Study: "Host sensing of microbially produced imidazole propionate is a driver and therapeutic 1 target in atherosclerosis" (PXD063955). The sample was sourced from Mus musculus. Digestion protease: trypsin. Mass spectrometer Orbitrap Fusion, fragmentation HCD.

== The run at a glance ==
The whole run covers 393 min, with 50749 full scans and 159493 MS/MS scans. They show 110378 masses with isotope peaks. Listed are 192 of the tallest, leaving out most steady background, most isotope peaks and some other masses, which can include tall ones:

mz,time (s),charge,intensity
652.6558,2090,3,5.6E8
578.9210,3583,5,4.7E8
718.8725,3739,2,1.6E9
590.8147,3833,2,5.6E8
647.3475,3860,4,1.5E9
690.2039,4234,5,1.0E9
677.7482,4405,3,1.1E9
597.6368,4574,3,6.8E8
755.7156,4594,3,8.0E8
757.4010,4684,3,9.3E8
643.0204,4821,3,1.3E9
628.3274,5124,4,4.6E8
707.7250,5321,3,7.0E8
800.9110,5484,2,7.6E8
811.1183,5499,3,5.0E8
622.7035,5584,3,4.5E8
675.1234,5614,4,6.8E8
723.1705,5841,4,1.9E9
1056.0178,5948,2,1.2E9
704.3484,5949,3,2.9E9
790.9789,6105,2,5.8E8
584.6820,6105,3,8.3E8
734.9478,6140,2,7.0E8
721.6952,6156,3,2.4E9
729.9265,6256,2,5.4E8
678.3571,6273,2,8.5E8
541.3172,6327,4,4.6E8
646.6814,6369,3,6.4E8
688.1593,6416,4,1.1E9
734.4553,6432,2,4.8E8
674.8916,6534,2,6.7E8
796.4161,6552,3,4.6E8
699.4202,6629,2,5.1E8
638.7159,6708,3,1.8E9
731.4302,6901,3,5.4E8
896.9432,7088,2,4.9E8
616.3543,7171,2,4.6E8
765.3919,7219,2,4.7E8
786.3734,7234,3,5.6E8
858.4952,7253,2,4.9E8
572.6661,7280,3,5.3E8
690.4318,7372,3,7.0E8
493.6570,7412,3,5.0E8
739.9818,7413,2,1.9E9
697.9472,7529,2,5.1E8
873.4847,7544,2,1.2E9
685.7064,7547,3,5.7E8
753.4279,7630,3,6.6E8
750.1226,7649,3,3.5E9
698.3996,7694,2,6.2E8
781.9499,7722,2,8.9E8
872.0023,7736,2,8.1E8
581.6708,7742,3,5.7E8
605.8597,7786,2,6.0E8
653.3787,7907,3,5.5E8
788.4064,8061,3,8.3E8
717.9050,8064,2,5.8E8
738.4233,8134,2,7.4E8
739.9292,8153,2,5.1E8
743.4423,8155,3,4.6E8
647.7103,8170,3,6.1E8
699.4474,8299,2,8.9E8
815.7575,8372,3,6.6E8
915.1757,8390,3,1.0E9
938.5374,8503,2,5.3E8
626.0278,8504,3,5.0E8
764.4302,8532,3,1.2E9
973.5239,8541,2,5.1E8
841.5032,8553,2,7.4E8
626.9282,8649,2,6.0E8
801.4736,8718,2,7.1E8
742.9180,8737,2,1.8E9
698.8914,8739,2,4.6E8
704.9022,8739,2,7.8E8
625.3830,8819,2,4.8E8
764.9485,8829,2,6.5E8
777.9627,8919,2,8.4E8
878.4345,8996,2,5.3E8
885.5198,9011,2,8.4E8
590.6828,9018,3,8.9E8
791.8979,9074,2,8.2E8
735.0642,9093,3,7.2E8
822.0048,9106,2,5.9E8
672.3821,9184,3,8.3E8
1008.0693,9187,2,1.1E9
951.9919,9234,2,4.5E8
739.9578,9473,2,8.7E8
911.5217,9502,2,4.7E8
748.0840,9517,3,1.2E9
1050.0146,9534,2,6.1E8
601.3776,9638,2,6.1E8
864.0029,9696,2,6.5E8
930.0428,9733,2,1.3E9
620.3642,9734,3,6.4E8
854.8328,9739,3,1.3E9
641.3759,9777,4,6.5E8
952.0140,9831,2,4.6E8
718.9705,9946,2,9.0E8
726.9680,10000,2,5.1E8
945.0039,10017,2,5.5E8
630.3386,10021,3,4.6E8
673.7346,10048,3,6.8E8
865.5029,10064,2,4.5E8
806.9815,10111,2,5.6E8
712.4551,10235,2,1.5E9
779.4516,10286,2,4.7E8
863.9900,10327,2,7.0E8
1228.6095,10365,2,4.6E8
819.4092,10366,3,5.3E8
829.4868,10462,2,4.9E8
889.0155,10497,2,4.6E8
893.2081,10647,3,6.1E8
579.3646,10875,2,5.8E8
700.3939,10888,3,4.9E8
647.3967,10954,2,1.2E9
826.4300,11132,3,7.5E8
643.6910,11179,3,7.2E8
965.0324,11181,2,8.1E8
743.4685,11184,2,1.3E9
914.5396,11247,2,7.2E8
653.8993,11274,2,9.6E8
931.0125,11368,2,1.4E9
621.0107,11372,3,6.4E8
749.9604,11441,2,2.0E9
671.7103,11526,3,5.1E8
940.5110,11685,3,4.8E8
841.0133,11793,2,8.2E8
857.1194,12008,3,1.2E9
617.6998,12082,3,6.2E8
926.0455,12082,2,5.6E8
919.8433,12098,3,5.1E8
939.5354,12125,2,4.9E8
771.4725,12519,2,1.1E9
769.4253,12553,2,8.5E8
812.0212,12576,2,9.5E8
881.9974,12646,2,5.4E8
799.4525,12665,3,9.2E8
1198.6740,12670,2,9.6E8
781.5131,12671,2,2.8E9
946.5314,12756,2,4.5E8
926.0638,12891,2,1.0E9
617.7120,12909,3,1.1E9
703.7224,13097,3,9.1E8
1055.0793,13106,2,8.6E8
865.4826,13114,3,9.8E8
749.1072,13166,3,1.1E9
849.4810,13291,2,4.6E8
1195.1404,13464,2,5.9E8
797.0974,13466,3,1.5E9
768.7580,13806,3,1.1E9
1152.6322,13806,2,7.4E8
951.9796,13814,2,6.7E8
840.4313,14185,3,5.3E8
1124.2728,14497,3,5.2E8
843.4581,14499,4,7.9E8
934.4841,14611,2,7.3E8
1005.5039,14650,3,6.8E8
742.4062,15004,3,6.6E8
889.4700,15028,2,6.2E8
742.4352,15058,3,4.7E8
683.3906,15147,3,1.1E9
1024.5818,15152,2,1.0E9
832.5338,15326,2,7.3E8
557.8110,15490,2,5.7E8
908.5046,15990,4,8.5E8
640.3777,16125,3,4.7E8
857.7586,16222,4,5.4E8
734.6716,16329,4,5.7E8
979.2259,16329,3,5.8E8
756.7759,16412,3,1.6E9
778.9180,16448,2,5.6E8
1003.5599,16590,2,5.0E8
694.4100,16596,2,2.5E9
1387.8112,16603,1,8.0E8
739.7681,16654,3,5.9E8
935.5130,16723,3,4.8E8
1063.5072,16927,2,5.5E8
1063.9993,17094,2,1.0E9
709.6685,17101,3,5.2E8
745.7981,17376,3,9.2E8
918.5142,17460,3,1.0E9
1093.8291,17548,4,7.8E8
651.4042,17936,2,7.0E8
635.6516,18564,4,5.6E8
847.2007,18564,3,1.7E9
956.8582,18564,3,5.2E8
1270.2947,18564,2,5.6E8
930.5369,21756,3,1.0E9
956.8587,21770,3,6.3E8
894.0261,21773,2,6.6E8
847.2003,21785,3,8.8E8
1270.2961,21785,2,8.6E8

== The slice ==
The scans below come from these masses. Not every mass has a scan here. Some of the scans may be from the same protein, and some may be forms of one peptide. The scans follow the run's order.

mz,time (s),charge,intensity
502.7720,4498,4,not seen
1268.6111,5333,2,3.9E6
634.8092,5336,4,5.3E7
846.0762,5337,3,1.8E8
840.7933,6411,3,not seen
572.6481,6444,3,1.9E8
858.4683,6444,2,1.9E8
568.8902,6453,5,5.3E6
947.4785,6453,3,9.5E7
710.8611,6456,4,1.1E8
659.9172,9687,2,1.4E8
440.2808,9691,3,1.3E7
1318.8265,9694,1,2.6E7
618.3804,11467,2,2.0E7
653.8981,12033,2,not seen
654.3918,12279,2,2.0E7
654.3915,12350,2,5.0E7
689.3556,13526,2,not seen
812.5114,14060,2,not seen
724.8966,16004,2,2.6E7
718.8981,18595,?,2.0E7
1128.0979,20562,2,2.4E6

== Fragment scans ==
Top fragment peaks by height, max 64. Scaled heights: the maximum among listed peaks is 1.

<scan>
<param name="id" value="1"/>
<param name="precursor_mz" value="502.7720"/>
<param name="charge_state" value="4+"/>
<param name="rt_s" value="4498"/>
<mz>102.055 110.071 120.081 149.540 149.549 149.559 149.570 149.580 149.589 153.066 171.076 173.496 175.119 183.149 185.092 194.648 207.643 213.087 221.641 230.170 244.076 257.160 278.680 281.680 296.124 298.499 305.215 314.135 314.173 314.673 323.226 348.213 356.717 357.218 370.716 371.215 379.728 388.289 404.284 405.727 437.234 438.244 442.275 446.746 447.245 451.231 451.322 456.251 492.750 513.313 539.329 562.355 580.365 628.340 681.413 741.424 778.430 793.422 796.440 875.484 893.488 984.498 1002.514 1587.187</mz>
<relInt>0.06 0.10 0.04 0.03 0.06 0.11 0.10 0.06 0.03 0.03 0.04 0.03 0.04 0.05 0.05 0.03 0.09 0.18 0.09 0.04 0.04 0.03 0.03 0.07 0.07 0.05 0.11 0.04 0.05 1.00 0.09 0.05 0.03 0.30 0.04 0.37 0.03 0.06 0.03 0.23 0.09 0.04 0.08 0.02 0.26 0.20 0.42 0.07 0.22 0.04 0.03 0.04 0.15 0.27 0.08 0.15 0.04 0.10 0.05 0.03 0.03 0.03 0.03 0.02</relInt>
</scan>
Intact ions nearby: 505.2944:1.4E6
ID: (+304.21)-HADIC(+57.02)TLPDTEK(+304.21)
Confidence: 99%
Protein: Albumin (ALB, P02769, Bos taurus), a common contaminant
Interpreted peaks: 314.67: b3²⁺; 451.32: y1; 371.22: b4²⁺; 628.34: b3; 447.25: y5²⁺; 492.75: b6-H2O²⁺; 451.23: b5²⁺; 213.09: int. PD; 580.37: y2; 741.42: b4; 305.22: whole tag; 110.07: imm(H); 221.64: b1²⁺; 442.28: b1; 681.41: y3; 281.68: y2-H2O²⁺; 296.12: int. PDT-H2O; 102.06: imm(E); 185.09: int. PD-CO; 796.44: y4; 513.31: b2; 778.43: y4-H2O; 562.36: y2-H2O; 438.24: y5-H2O²⁺; 314.14: int. PDT; 257.16: b2²⁺; 984.50: b6-H2O; 893.49: y5; 875.48: y5-H2O

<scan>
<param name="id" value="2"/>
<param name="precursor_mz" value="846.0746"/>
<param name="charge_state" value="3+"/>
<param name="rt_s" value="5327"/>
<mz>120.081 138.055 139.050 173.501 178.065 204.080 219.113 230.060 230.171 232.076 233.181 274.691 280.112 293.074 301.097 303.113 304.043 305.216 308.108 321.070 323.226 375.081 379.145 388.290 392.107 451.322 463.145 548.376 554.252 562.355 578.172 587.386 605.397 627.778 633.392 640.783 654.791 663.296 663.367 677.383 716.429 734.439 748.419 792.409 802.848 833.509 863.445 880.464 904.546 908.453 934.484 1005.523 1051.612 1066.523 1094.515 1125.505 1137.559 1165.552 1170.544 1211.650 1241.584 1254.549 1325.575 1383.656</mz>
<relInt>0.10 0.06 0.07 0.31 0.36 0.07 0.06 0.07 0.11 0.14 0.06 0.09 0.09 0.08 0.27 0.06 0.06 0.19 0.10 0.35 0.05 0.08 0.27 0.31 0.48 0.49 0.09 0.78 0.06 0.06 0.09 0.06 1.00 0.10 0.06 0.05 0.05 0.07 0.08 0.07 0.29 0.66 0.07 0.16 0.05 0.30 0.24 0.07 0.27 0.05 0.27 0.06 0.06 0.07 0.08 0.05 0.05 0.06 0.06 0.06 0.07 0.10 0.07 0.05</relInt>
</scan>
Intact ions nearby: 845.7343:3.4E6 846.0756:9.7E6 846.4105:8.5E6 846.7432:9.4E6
ID: C(+57.02)C(+57.02)AADDK(+304.21)EAC(+57.02)FAVEGPK(+304.21)
Confidence: 99%
Protein: Albumin (ALB, P02769, Bos taurus), a common contaminant
Interpreted peaks: 605.40: y3; 548.38: y2; 734.44: y4; 451.32: y1; 392.11: b3; 321.07: b2; 833.51: y5; 716.43: y4-H2O; 379.15: int. AC(+57.02)F; 904.55: y6; 305.22: whole tag; 792.41: int. DDK(+304.21)E; 232.08: int. C(+57.02)A; 308.11: int. C(+57.02)F; 120.08: imm(F); 627.78: b8²⁺; 1254.55: b8; 274.69: y2²⁺; 578.17: b5; 280.11: int. C(+57.02)F-CO; 463.15: b4; 293.07: a2; 663.37: int. DDK(+304.21); 663.30: b9²⁺; 677.38: int. DK(+304.21)E; 204.08: int. C(+57.02)A-CO; 748.42: int. DK(+304.21)EA; 1325.58: b9; 562.36: int. K(+304.21)E; 633.39: int. K(+304.21)EA; 1211.65: y8; 219.11: int. FA; 554.25: b7-H2O²⁺; 1051.61: y7; 303.11: int. C(+57.02)AA; 587.39: y3-H2O; 1125.51: b7

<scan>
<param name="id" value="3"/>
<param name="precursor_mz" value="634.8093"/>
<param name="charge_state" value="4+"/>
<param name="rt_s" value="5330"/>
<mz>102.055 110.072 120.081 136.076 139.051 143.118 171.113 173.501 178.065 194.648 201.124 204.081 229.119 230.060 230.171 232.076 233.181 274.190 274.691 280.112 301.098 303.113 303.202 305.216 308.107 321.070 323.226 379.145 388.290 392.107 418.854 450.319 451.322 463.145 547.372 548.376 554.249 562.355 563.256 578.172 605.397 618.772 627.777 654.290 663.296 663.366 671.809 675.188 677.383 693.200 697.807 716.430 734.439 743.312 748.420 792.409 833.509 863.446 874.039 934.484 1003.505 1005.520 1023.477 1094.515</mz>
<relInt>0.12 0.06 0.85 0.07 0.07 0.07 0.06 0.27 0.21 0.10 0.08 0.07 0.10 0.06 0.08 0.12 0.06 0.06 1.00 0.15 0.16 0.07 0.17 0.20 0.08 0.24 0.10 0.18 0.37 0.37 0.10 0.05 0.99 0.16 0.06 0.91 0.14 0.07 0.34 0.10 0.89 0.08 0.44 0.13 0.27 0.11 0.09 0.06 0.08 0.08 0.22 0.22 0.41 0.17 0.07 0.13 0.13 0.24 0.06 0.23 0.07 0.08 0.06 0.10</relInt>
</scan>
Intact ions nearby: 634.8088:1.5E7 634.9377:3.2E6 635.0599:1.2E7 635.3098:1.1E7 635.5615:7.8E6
The same neutral mass as scan 2, in a different charge state and at about the same time. Shared peaks include scan 2's b8²⁺, b9²⁺, y1, y2, y2²⁺, y3, y4 and y5.
ID: C(+57.02)C(+57.02)AADDK(+304.21)EAC(+57.02)FAVEGPK(+304.21)
Confidence: 99%
Protein: Albumin (ALB, P02769, Bos taurus), a common contaminant
Interpreted peaks: 274.69: y2²⁺; 451.32: y1; 548.38: y2; 605.40: y3; 120.08: imm(F); 627.78: b8²⁺; 734.44: y4; 392.11: b3; 563.26: b7²⁺; 663.30: b9²⁺; 321.07: b2; 716.43: y4-H2O; 305.22: whole tag; 379.15: int. AC(+57.02)F; 303.20: y3²⁺; 743.31: b10²⁺; 463.15: b4; 280.11: int. C(+57.02)F-CO; 554.25: b7-H2O²⁺; 792.41: int. DDK(+304.21)E; 654.29: b9-H2O²⁺; 833.51: y5; 102.06: imm(E); 232.08: int. C(+57.02)A; 663.37: int. DDK(+304.21); 229.12: int. VE; 578.17: b5; 308.11: int. C(+57.02)F; 693.20: b6; 201.12: int. VE-CO; 618.77: b8-H2O²⁺; 677.38: int. DK(+304.21)E; 143.12: int. AV-CO; 562.36: int. K(+304.21)E; 748.42: int. DK(+304.21)EA; 303.11: int. C(+57.02)AA; 204.08: int. C(+57.02)A-CO; 171.11: int. AV; 675.19: b6-H2O

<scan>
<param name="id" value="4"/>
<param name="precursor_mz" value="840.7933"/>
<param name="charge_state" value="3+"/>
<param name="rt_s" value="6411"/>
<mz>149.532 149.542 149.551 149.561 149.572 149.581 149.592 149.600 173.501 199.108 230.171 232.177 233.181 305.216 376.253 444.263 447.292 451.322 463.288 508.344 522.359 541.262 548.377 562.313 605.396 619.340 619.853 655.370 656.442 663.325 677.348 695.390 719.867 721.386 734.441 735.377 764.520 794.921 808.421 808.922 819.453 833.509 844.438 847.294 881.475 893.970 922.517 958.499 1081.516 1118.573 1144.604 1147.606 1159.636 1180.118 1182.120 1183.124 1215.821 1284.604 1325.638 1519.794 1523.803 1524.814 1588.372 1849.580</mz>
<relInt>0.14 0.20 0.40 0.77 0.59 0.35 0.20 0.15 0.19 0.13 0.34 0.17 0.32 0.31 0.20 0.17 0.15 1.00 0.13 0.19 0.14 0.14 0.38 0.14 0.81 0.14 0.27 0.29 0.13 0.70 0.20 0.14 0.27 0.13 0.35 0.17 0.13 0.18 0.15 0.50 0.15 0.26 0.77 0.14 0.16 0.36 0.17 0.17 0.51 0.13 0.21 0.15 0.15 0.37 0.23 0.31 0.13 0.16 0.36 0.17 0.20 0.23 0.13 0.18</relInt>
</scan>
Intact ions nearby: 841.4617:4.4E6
Compared with scan 2, this peptide measures about 15.84 Da lighter. Recurring here: that scan's y1, y2, y3, y4 and y5. Shifted by that mass, divided by the ion's charge: scan 2's b3 to 376.25 (b1 here), b4 to 447.29 (b2 here), b5 to 562.31 (b3 here), b8²⁺ to 619.85 (b6²⁺ here), b9²⁺ to 655.37 (b7²⁺ here).
ID: (+304.21)-AADDK(+304.21)EAC(+57.02)FAVEGPK(+304.21)
Confidence: 99%
Protein: Albumin (ALB, P02769, Bos taurus), a common contaminant
Interpreted peaks: 451.32: y1; 605.40: y3; 844.44: b10²⁺; 808.92: b9²⁺; 548.38: y2; 893.97: b11²⁺; 734.44: y4; 305.22: whole tag; 655.37: b7²⁺; 619.85: b6²⁺; 833.51: y5; 376.25: b1; 677.35: b4; 735.38: b8²⁺; 922.52: y11²⁺; 958.50: b12²⁺; 444.26: y6-NH3²⁺; 447.29: b2; 562.31: b3

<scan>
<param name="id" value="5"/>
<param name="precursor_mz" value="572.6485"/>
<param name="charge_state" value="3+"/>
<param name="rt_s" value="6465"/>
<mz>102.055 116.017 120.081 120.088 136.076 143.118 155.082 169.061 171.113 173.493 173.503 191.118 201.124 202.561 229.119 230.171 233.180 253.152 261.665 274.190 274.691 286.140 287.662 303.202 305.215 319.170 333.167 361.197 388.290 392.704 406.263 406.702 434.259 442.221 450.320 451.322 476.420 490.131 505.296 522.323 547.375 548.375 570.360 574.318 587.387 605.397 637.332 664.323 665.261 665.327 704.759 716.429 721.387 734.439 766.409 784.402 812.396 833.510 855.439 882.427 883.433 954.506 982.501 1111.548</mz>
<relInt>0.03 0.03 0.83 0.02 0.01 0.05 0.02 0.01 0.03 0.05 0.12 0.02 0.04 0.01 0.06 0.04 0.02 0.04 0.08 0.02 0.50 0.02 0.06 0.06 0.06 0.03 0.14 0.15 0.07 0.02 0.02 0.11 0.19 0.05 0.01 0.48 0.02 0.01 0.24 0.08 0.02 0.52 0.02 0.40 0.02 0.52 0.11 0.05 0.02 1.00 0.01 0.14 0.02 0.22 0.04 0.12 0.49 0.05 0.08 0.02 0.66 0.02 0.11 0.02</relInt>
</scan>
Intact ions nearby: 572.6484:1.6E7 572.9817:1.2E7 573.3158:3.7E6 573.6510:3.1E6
Relative to scan 4, the neutral mass is about 804.43 Da lighter. The peaks in common include that scan's y1, y2, y3, y4 and y5.
ID: (+304.21)-EAC(+57.02)FAVEGPK(+304.21)
Confidence: 99%
Protein: Albumin (ALB, P02769, Bos taurus), a common contaminant
Interpreted peaks: 665.33: b3; 120.08: imm(F); 883.43: b5; 548.38: y2; 605.40: y3; 274.69: y2²⁺; 812.40: b4; 451.32: y1; 505.30: b2; 734.44: y4; 434.26: b1; 716.43: y4-H2O; 784.40: a4; 982.50: b6; 637.33: a3; 855.44: a5; 305.22: whole tag; 229.12: int. VE; 303.20: y3²⁺; 143.12: int. AV-CO; 833.51: y5; 201.12: int. VE-CO; 171.11: int. AV; 102.06: imm(E); 954.51: a6; 155.08: int. GP; 406.26: a1; 286.14: int. VEG; 1111.55: b7; 587.39: y3-H2O

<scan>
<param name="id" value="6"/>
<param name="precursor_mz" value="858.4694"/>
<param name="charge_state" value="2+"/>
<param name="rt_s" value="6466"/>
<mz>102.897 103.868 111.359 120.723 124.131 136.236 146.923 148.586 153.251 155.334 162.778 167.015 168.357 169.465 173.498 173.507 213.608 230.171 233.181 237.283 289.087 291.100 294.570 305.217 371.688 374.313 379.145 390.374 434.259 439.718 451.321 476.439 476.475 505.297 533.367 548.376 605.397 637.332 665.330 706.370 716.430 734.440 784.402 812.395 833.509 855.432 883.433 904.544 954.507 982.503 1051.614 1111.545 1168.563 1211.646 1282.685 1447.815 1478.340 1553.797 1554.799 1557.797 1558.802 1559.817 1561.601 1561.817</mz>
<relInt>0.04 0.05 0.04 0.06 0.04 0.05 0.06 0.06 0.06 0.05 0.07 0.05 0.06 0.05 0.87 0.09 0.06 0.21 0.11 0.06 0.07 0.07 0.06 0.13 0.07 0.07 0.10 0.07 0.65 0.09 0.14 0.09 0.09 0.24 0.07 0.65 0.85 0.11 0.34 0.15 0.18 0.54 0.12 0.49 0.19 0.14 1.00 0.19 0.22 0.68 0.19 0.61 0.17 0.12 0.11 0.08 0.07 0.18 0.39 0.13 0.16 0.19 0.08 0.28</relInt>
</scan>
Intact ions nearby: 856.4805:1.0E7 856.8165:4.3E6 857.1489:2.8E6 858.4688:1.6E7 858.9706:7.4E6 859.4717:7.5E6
Same neutral mass as scan 5, in a different charge state and at about the same time. Recurring here: scan 5's b5, b6, b7, y1, y2, y3, y4 and y5.
ID: (+304.21)-EAC(+57.02)FAVEGPK(+304.21)
Confidence: 99%
Protein: Albumin (ALB, P02769, Bos taurus), a common contaminant
Interpreted peaks: 883.43: b5; 605.40: y3; 982.50: b6; 548.38: y2; 434.26: b1; 1111.55: b7; 734.44: y4; 812.40: b4; 665.33: b3; 505.30: b2; 954.51: a6; 833.51: y5; 1051.61: y7; 904.54: y6; 716.43: y4-H2O; 1168.56: b8; 451.32: y1; 305.22: whole tag; 784.40: a4; 1211.65: y8; 637.33: a3; 1282.69: y9; 379.15: int. AC(+57.02)F

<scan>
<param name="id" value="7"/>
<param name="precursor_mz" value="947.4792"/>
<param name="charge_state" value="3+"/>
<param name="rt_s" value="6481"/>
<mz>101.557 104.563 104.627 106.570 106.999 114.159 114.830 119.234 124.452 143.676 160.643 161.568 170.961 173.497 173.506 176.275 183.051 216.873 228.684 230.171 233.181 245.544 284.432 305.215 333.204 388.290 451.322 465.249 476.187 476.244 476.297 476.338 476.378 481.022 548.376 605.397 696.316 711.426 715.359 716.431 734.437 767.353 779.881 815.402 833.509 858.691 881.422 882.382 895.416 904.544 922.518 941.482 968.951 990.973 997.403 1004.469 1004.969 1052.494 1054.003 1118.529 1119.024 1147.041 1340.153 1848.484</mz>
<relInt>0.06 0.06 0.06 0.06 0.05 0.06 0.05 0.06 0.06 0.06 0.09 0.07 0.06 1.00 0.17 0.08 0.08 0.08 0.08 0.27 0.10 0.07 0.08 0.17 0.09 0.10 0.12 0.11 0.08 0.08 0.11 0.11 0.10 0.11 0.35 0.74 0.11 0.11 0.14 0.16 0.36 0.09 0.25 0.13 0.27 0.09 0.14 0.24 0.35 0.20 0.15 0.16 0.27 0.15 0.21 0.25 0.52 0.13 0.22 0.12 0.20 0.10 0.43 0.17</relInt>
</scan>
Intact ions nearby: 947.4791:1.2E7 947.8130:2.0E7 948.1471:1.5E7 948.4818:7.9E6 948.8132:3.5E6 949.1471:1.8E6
Relative to scan 3, this peptide measures about 304.21 Da heavier. The peaks in common include that scan's y1, y2, y3, y4 and y5. Moved by the same mass, divided by the ion's charge: that scan's b3 to 696.32, b4 to 767.35, b5 to 882.38, b6 to 997.40, b7²⁺ to 715.36.
ID: (+304.21)-C(+57.02)C(+57.02)AADDK(+304.21)EAC(+57.02)FAVEGPK(+304.21)
Confidence: 99%
Protein: Albumin (ALB, P02769, Bos taurus), a common contaminant
Interpreted peaks: 605.40: y3; 1004.97: b12²⁺ 13C; 734.44: y4; 895.42: b10²⁺; 548.38: y2; 833.51: y5; 968.95: b11²⁺; 1004.47: b12²⁺; 779.88: b8²⁺; 882.38: b5; 1054.00: b13²⁺; 997.40: b6; 904.54: y6; 1119.02: b14²⁺ 13C; 305.22: whole tag; 716.43: y4-H2O; 941.48: parent-H2O³⁺; 922.52: y11²⁺; 715.36: b7²⁺; 815.40: b9²⁺; 1118.53: b14²⁺; 451.32: y1; 696.32: b3; 465.25: b1; 1147.04: b15²⁺; 767.35: b4

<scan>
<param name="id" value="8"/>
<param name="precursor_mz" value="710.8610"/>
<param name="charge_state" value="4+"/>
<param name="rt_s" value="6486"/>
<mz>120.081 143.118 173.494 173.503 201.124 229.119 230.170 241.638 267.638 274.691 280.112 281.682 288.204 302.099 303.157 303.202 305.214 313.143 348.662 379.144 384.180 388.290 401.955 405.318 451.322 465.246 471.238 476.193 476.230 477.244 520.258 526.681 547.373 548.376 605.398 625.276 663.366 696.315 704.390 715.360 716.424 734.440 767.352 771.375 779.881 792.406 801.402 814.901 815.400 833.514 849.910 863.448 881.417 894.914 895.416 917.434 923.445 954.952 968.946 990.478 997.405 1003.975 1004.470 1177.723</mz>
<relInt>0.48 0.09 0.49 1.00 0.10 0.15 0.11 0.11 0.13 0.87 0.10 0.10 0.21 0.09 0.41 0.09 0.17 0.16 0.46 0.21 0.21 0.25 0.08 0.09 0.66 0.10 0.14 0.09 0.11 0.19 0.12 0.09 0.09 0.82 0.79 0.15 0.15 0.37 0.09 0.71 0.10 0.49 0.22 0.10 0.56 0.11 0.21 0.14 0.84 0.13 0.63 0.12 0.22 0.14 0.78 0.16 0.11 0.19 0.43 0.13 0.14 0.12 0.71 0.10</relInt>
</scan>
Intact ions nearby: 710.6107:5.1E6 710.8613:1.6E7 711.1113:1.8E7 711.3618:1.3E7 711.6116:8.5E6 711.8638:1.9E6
The same neutral mass as scan 7, in a different charge state and at about the same time. Recurring here: scan 7's b10²⁺, b11²⁺, b12²⁺, y1, y2, y3, y4 and y5.
ID: (+304.21)-C(+57.02)C(+57.02)AADDK(+304.21)EAC(+57.02)FAVEGPK(+304.21)
Confidence: 99%
Protein: Albumin (ALB, P02769, Bos taurus), a common contaminant
Interpreted peaks: 274.69: y2²⁺; 815.40: b9²⁺; 548.38: y2; 605.40: y3; 895.42: b10²⁺; 715.36: b7²⁺; 1004.47: b12²⁺; 451.32: y1; 779.88: b8²⁺; 734.44: y4; 120.08: imm(F); 968.95: b11²⁺; 696.32: b3; 767.35: b4; 379.14: int. AC(+57.02)F; 305.21: whole tag; 625.28: b2; 663.37: int. DDK(+304.21); 229.12: int. VE; 997.41: b6; 833.51: y5; 792.41: int. DDK(+304.21)E; 201.12: int. VE-CO; 771.38: b8-NH3²⁺; 465.25: b1; 716.42: y4-H2O; 303.20: y3²⁺; 302.10: int. ADD

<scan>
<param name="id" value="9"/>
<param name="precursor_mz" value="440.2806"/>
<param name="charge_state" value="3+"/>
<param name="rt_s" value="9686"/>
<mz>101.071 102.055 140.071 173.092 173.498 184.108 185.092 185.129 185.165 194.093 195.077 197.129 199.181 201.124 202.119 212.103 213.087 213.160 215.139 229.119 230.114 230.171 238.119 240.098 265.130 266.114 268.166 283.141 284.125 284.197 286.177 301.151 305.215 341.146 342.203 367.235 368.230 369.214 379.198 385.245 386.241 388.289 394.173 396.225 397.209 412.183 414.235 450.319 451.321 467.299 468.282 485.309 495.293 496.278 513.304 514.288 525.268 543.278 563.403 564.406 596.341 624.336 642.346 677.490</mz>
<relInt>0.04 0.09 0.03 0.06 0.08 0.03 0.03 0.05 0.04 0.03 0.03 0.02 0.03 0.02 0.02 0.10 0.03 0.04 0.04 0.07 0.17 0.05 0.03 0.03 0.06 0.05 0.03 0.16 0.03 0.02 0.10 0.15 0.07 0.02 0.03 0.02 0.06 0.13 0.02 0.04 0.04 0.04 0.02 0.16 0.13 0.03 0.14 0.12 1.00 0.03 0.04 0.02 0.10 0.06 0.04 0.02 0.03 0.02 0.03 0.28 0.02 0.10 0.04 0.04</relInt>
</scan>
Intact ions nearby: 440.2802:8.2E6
ID: QTALVELLK(+304.21)
Confidence: 99%
Protein: Albumin (ALB, P02769, Bos taurus), a common contaminant
Interpreted peaks: 451.32: y1; 564.41: y2; 230.11: b2; 283.14: b3-H2O; 396.23: b4-H2O; 301.15: b3; 414.24: b4; 397.21: b4-NH3; 212.10: b2-H2O; 495.29: b5-H2O; 624.34: b6-H2O; 286.18: int. TAL; 102.06: imm(E); 229.12: int. VE; 305.22: whole tag; 173.09: int. TA; 496.28: b5-NH3; 185.13: int. AL; 513.30: b5; 385.25: int. TALV; 213.16: int. LV; 185.17: int. LV-CO; 101.07: a1; 642.35: b6; 386.24: a4; 677.49: y3; 342.20: int. LVE; 213.09: b2-NH3; 268.17: int. TAL-H2O; 284.13: b3-NH3; 202.12: a2; 284.20: int. ALV; 485.31: a5; 201.12: int. VE-CO

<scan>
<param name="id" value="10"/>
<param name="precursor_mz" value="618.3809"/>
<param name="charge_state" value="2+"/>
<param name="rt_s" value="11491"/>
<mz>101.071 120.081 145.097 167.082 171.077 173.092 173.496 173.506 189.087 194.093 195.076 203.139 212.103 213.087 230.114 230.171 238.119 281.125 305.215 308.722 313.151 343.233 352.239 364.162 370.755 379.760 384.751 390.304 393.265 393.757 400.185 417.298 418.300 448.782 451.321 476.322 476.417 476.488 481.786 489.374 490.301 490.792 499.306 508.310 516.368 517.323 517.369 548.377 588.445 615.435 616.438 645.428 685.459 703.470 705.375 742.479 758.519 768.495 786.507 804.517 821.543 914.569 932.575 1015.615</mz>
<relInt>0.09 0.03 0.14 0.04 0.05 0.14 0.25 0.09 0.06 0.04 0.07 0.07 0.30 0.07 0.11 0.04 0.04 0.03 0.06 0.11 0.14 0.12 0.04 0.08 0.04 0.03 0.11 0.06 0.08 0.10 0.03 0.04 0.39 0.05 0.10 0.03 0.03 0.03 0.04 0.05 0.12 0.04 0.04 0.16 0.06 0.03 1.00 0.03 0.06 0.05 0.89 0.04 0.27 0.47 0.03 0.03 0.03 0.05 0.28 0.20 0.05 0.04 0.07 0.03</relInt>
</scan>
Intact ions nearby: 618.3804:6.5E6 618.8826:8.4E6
ID: (+304.21)-LVVSTQTAL
Confidence: 99%
Protein: Albumin (ALB, P02769, Bos taurus), a common contaminant
Interpreted peaks: 517.37: b2; 616.44: b3; 703.47: b4; 418.30: b1; 212.10: int. TQ-H2O; 786.51: b5-H2O; 685.46: b4-H2O; 804.52: b5; 145.10: int. TA-CO; 173.09: int. TA; 230.11: int. TQ; 101.07: imm(Q); 203.14: y2; 932.58: b6; 189.09: int. ST; 305.22: whole tag; 588.45: a3; 390.30: a1; 489.37: a2; 171.08: int. ST-H2O; 914.57: b6-H2O; 1015.62: b7-H2O

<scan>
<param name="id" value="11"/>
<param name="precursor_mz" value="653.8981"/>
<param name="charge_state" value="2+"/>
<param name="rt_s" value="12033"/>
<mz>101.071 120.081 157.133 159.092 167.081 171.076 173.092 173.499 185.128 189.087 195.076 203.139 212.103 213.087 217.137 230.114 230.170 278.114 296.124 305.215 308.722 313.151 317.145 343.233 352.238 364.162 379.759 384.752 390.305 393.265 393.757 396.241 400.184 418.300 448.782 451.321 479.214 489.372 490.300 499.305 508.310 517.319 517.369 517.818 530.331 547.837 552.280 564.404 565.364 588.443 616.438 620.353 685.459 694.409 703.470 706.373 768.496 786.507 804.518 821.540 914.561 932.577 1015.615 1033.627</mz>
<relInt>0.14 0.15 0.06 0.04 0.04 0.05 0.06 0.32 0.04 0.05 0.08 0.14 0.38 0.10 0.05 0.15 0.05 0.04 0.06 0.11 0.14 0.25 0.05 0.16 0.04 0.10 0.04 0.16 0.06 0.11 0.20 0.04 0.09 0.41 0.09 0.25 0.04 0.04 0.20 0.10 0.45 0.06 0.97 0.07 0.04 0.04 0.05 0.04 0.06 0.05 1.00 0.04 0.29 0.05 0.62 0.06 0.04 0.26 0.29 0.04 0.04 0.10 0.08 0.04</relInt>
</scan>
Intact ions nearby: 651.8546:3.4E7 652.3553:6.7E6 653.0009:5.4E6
Against scan 10, the neutral mass is about 71.03 Da heavier. Shared peaks include that scan's b1, b2, b3, b4, b5 and b6.
ID: (+304.21)-LVVSTQTALA
Confidence: 99%
Protein: Albumin (ALB, P02769, Bos taurus), a common contaminant
Interpreted peaks: 616.44: b3; 517.37: b2; 703.47: b4; 418.30: b1; 212.10: int. TQ-H2O; 804.52: b5; 685.46: b4-H2O; 786.51: b5-H2O; 230.11: int. TQ; 203.14: y2; 101.07: imm(Q); 305.22: whole tag; 932.58: b6; 1015.62: b7-H2O; 173.09: int. TA; 390.31: a1; 588.44: a3; 189.09: int. ST; 171.08: int. ST-H2O; 317.15: int. STQ; 914.56: b6-H2O; 1033.63: b7; 489.37: a2; 185.13: y2-H2O

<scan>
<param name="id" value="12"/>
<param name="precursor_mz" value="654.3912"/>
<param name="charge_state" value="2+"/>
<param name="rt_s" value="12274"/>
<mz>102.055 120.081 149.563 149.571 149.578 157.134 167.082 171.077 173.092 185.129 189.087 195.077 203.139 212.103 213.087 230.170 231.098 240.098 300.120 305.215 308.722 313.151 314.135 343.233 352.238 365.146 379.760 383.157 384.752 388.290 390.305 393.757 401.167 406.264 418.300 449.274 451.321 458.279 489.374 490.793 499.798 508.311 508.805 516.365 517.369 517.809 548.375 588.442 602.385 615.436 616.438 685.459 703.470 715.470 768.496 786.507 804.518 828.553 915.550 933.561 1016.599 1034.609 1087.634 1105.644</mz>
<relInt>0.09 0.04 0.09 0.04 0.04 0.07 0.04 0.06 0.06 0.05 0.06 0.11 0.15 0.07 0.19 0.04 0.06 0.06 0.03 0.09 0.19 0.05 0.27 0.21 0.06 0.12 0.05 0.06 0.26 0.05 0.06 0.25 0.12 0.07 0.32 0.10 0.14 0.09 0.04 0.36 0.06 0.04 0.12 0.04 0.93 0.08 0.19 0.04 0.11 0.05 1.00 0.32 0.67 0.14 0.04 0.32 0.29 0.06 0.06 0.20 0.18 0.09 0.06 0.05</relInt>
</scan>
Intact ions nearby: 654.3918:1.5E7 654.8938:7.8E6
Against scan 11, the neutral mass is about 0.99 Da heavier. The peaks in common include that scan's b1, b2, b3, b4, b5 and y2. Shifted by that mass: that scan's b6 to 933.56, b7 to 1034.61.
ID: (+304.21)-LVVSTQ(+0.98)TALA
Confidence: 99%
Protein: Albumin (ALB, P02769, Bos taurus), a common contaminant
Interpreted peaks: 616.44: b3; 517.37: b2; 703.47: b4; 786.51: b5-H2O; 418.30: b1; 685.46: b4-H2O; 804.52: b5; 933.56: b6; 213.09: int. TQ(+0.98)-H2O; 1016.60: b7-H2O; 203.14: y2; 1034.61: b7; 305.22: whole tag; 915.55: b6-H2O; 1087.63: b8-H2O; 173.09: int. TA; 231.10: int. TQ(+0.98); 171.08: int. ST-H2O; 189.09: int. ST; 390.31: a1; 1105.64: b8; 185.13: y2-H2O; 588.44: a3; 489.37: a2

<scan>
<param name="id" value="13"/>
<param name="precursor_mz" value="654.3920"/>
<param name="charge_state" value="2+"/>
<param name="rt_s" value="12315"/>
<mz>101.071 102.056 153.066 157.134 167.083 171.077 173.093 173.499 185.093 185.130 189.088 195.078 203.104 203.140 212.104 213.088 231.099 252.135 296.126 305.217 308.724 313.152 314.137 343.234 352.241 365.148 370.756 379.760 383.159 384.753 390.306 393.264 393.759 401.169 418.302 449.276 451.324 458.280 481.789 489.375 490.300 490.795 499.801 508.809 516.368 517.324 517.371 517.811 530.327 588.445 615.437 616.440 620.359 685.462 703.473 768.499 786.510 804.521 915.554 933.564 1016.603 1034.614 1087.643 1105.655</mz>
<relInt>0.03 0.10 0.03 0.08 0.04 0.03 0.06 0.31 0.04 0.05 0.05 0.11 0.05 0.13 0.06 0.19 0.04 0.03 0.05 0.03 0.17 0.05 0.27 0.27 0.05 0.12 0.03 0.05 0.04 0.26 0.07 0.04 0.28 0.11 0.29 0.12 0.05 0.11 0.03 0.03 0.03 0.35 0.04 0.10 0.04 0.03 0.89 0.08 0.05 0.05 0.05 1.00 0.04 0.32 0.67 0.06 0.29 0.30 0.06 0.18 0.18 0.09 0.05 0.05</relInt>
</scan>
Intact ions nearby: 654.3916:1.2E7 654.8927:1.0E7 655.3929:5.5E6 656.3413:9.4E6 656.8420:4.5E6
The same precursor as scan 12. Shared peaks include that scan's b2, b3, b4, b5, b6, b7, b8 and y2.
ID: (+304.21)-LVVSTQ(+0.98)TALA
Confidence: 99%
Protein: Albumin (ALB, P02769, Bos taurus), a common contaminant
Interpreted peaks: 616.44: b3; 517.37: b2; 703.47: b4; 685.46: b4-H2O; 804.52: b5; 418.30: b1; 786.51: b5-H2O; 213.09: int. TQ(+0.98)-H2O; 933.56: b6; 1016.60: b7-H2O; 203.14: y2; 1034.61: b7; 390.31: a1; 173.09: int. TA; 915.55: b6-H2O; 189.09: int. ST; 1087.64: b8-H2O; 588.45: a3; 203.10: int. TQ(+0.98)-CO; 185.13: y2-H2O; 1105.66: b8; 231.10: int. TQ(+0.98); 171.08: int. ST-H2O; 489.38: a2; 305.22: whole tag

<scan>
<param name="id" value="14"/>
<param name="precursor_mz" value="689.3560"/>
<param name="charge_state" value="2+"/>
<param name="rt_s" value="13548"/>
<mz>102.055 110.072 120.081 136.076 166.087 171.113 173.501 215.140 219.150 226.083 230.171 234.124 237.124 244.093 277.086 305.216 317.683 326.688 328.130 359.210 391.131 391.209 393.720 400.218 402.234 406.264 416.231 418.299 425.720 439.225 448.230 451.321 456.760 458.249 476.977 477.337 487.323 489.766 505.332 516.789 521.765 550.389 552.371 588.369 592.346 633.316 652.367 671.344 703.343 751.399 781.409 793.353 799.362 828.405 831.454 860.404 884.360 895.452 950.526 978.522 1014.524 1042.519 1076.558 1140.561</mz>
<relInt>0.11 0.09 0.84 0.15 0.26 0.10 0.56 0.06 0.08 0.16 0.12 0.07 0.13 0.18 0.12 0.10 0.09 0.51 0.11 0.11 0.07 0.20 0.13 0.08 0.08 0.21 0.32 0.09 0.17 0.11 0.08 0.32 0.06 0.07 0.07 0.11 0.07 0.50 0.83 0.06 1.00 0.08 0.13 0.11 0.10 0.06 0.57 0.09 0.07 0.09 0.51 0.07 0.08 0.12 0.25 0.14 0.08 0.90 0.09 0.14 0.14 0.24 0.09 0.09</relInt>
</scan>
ID: (+304.21)-TVM(+15.99)ENFVAF
Confidence: 99%
Protein: Albumin (ALB, P02769, Bos taurus), a common contaminant
Interpreted peaks: 895.45: b5; 120.08: imm(F); 505.33: b2; 652.37: b3; 781.41: b4; 166.09: y1; 831.45: b5-CH4SO; 1042.52: b6; 406.26: b1; 978.52: b6-CH4SO; 1014.52: a6; 237.12: y2; 477.34: a2; 588.37: b3-CH4SO; 102.06: imm(E); 305.22: whole tag; 487.32: b2-H2O; 391.13: int. M(+15.99)EN

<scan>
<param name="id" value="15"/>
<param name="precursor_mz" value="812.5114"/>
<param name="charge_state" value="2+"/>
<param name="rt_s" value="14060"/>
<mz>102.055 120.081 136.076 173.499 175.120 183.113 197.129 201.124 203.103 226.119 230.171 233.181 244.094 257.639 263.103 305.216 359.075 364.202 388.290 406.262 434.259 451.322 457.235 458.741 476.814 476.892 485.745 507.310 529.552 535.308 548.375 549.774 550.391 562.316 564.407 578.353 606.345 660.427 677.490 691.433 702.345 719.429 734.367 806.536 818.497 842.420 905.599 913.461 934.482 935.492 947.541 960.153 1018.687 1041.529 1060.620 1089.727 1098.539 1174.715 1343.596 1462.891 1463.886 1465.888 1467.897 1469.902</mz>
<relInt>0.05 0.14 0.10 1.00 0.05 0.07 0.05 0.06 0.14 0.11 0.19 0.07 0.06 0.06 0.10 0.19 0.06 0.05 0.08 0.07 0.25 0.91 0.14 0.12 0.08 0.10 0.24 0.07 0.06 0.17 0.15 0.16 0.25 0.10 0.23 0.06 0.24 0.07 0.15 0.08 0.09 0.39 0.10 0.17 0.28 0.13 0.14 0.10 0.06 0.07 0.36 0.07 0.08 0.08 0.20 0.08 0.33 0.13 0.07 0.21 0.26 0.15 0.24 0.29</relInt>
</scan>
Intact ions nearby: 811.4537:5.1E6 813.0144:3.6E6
Relative to scan 9, this peptide measures about 305.19 Da heavier. Shared peaks include that scan's y1, y2 and y3. Moved by the same mass: scan 9's b2 to 535.31, b3 to 606.35, b4 to 719.43, b5 to 818.50, b6 to 947.54.
ID: (+304.21)-Q(+0.98)TALVELLK(+304.21)
Confidence: 99%
Protein: Albumin (ALB, P02769, Bos taurus), a common contaminant
Interpreted peaks: 451.32: y1; 719.43: b4; 947.54: b6; 818.50: b5; 434.26: b1; 606.35: b3; 564.41: y2; 1060.62: b7; 305.22: whole tag; 535.31: b2; 806.54: y4; 677.49: y3; 905.60: y5; 1089.73: y7; 1018.69: y6; 691.43: a4; 406.26: a1; 507.31: a2; 578.35: a3; 102.06: imm(E)

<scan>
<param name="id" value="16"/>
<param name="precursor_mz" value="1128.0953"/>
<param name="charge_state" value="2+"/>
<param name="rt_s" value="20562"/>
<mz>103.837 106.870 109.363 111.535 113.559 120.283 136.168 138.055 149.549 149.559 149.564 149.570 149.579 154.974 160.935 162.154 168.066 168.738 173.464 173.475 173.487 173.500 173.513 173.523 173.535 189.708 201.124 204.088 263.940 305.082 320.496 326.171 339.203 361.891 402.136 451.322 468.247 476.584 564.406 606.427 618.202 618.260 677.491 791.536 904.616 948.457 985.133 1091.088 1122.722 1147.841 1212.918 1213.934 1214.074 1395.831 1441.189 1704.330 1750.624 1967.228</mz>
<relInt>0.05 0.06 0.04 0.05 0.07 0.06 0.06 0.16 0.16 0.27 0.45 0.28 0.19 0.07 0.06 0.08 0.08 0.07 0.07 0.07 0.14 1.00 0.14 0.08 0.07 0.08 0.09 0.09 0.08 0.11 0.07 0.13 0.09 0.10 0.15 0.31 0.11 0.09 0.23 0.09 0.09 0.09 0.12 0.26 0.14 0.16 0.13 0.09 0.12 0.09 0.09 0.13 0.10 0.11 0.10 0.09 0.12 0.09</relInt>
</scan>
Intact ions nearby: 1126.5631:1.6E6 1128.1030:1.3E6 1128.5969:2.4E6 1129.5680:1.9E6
ID: (+304.21)-RNDEEC(+57.02)EVQLNIK(+304.21)
Confidence: 50%
Protein: B- and T-lymphocyte attenuator (Btla, Q32MV8), if the peptide is right
Interpreted peaks: 451.32: y1; 791.54: y4; 564.41: y2; 948.46: b5

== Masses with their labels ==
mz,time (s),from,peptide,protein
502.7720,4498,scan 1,(+304.21)-HADIC(+57.02)TLPDTEK(+304.21),"ALB of Bos taurus, a contaminant"
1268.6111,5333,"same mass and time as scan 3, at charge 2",C(+57.02)C(+57.02)AADDK(+304.21)EAC(+57.02)FAVEGPK(+304.21),"ALB of Bos taurus, a contaminant"
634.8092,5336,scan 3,C(+57.02)C(+57.02)AADDK(+304.21)EAC(+57.02)FAVEGPK(+304.21),"ALB of Bos taurus, a contaminant"
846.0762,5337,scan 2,C(+57.02)C(+57.02)AADDK(+304.21)EAC(+57.02)FAVEGPK(+304.21),"ALB of Bos taurus, a contaminant"
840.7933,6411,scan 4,(+304.21)-AADDK(+304.21)EAC(+57.02)FAVEGPK(+304.21),"ALB of Bos taurus, a contaminant"
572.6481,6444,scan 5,(+304.21)-EAC(+57.02)FAVEGPK(+304.21),"ALB of Bos taurus, a contaminant"
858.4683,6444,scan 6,(+304.21)-EAC(+57.02)FAVEGPK(+304.21),"ALB of Bos taurus, a contaminant"
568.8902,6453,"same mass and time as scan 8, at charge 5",(+304.21)-C(+57.02)C(+57.02)AADDK(+304.21)EAC(+57.02)FAVEGPK(+304.21),"ALB of Bos taurus, a contaminant"
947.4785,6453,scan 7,(+304.21)-C(+57.02)C(+57.02)AADDK(+304.21)EAC(+57.02)FAVEGPK(+304.21),"ALB of Bos taurus, a contaminant"
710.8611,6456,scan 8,(+304.21)-C(+57.02)C(+57.02)AADDK(+304.21)EAC(+57.02)FAVEGPK(+304.21),"ALB of Bos taurus, a contaminant"
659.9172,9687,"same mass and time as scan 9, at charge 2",QTALVELLK(+304.21),"ALB of Bos taurus, a contaminant"
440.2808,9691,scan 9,QTALVELLK(+304.21),"ALB of Bos taurus, a contaminant"
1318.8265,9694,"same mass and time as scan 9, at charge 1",QTALVELLK(+304.21),"ALB of Bos taurus, a contaminant"
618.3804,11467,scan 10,(+304.21)-LVVSTQTAL,"ALB of Bos taurus, a contaminant"
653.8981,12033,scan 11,(+304.21)-LVVSTQTALA,"ALB of Bos taurus, a contaminant"
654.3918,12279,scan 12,(+304.21)-LVVSTQ(+0.98)TALA,"ALB of Bos taurus, a contaminant"
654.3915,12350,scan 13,(+304.21)-LVVSTQ(+0.98)TALA,"ALB of Bos taurus, a contaminant"
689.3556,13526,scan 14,(+304.21)-TVM(+15.99)ENFVAF,"ALB of Bos taurus, a contaminant"
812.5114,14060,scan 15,(+304.21)-Q(+0.98)TALVELLK(+304.21),"ALB of Bos taurus, a contaminant"
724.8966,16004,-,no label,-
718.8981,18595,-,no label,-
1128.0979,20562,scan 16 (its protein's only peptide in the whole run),(+304.21)-RNDEEC(+57.02)EVQLNIK(+304.21) (uncertain),"Btla, if the peptide is right (rests on one peptide)"

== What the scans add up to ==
- Scans 1, 2, 3, 4, 5, 6, 7, 8, 9, 10, 11, 12, 13, 14 and 15: 8 peptides of Albumin (ALB, P02769, Bos taurus), a common contaminant. These scans cover residues 533-544, 549-557, 569-577 and 581-607 of its 607 residues.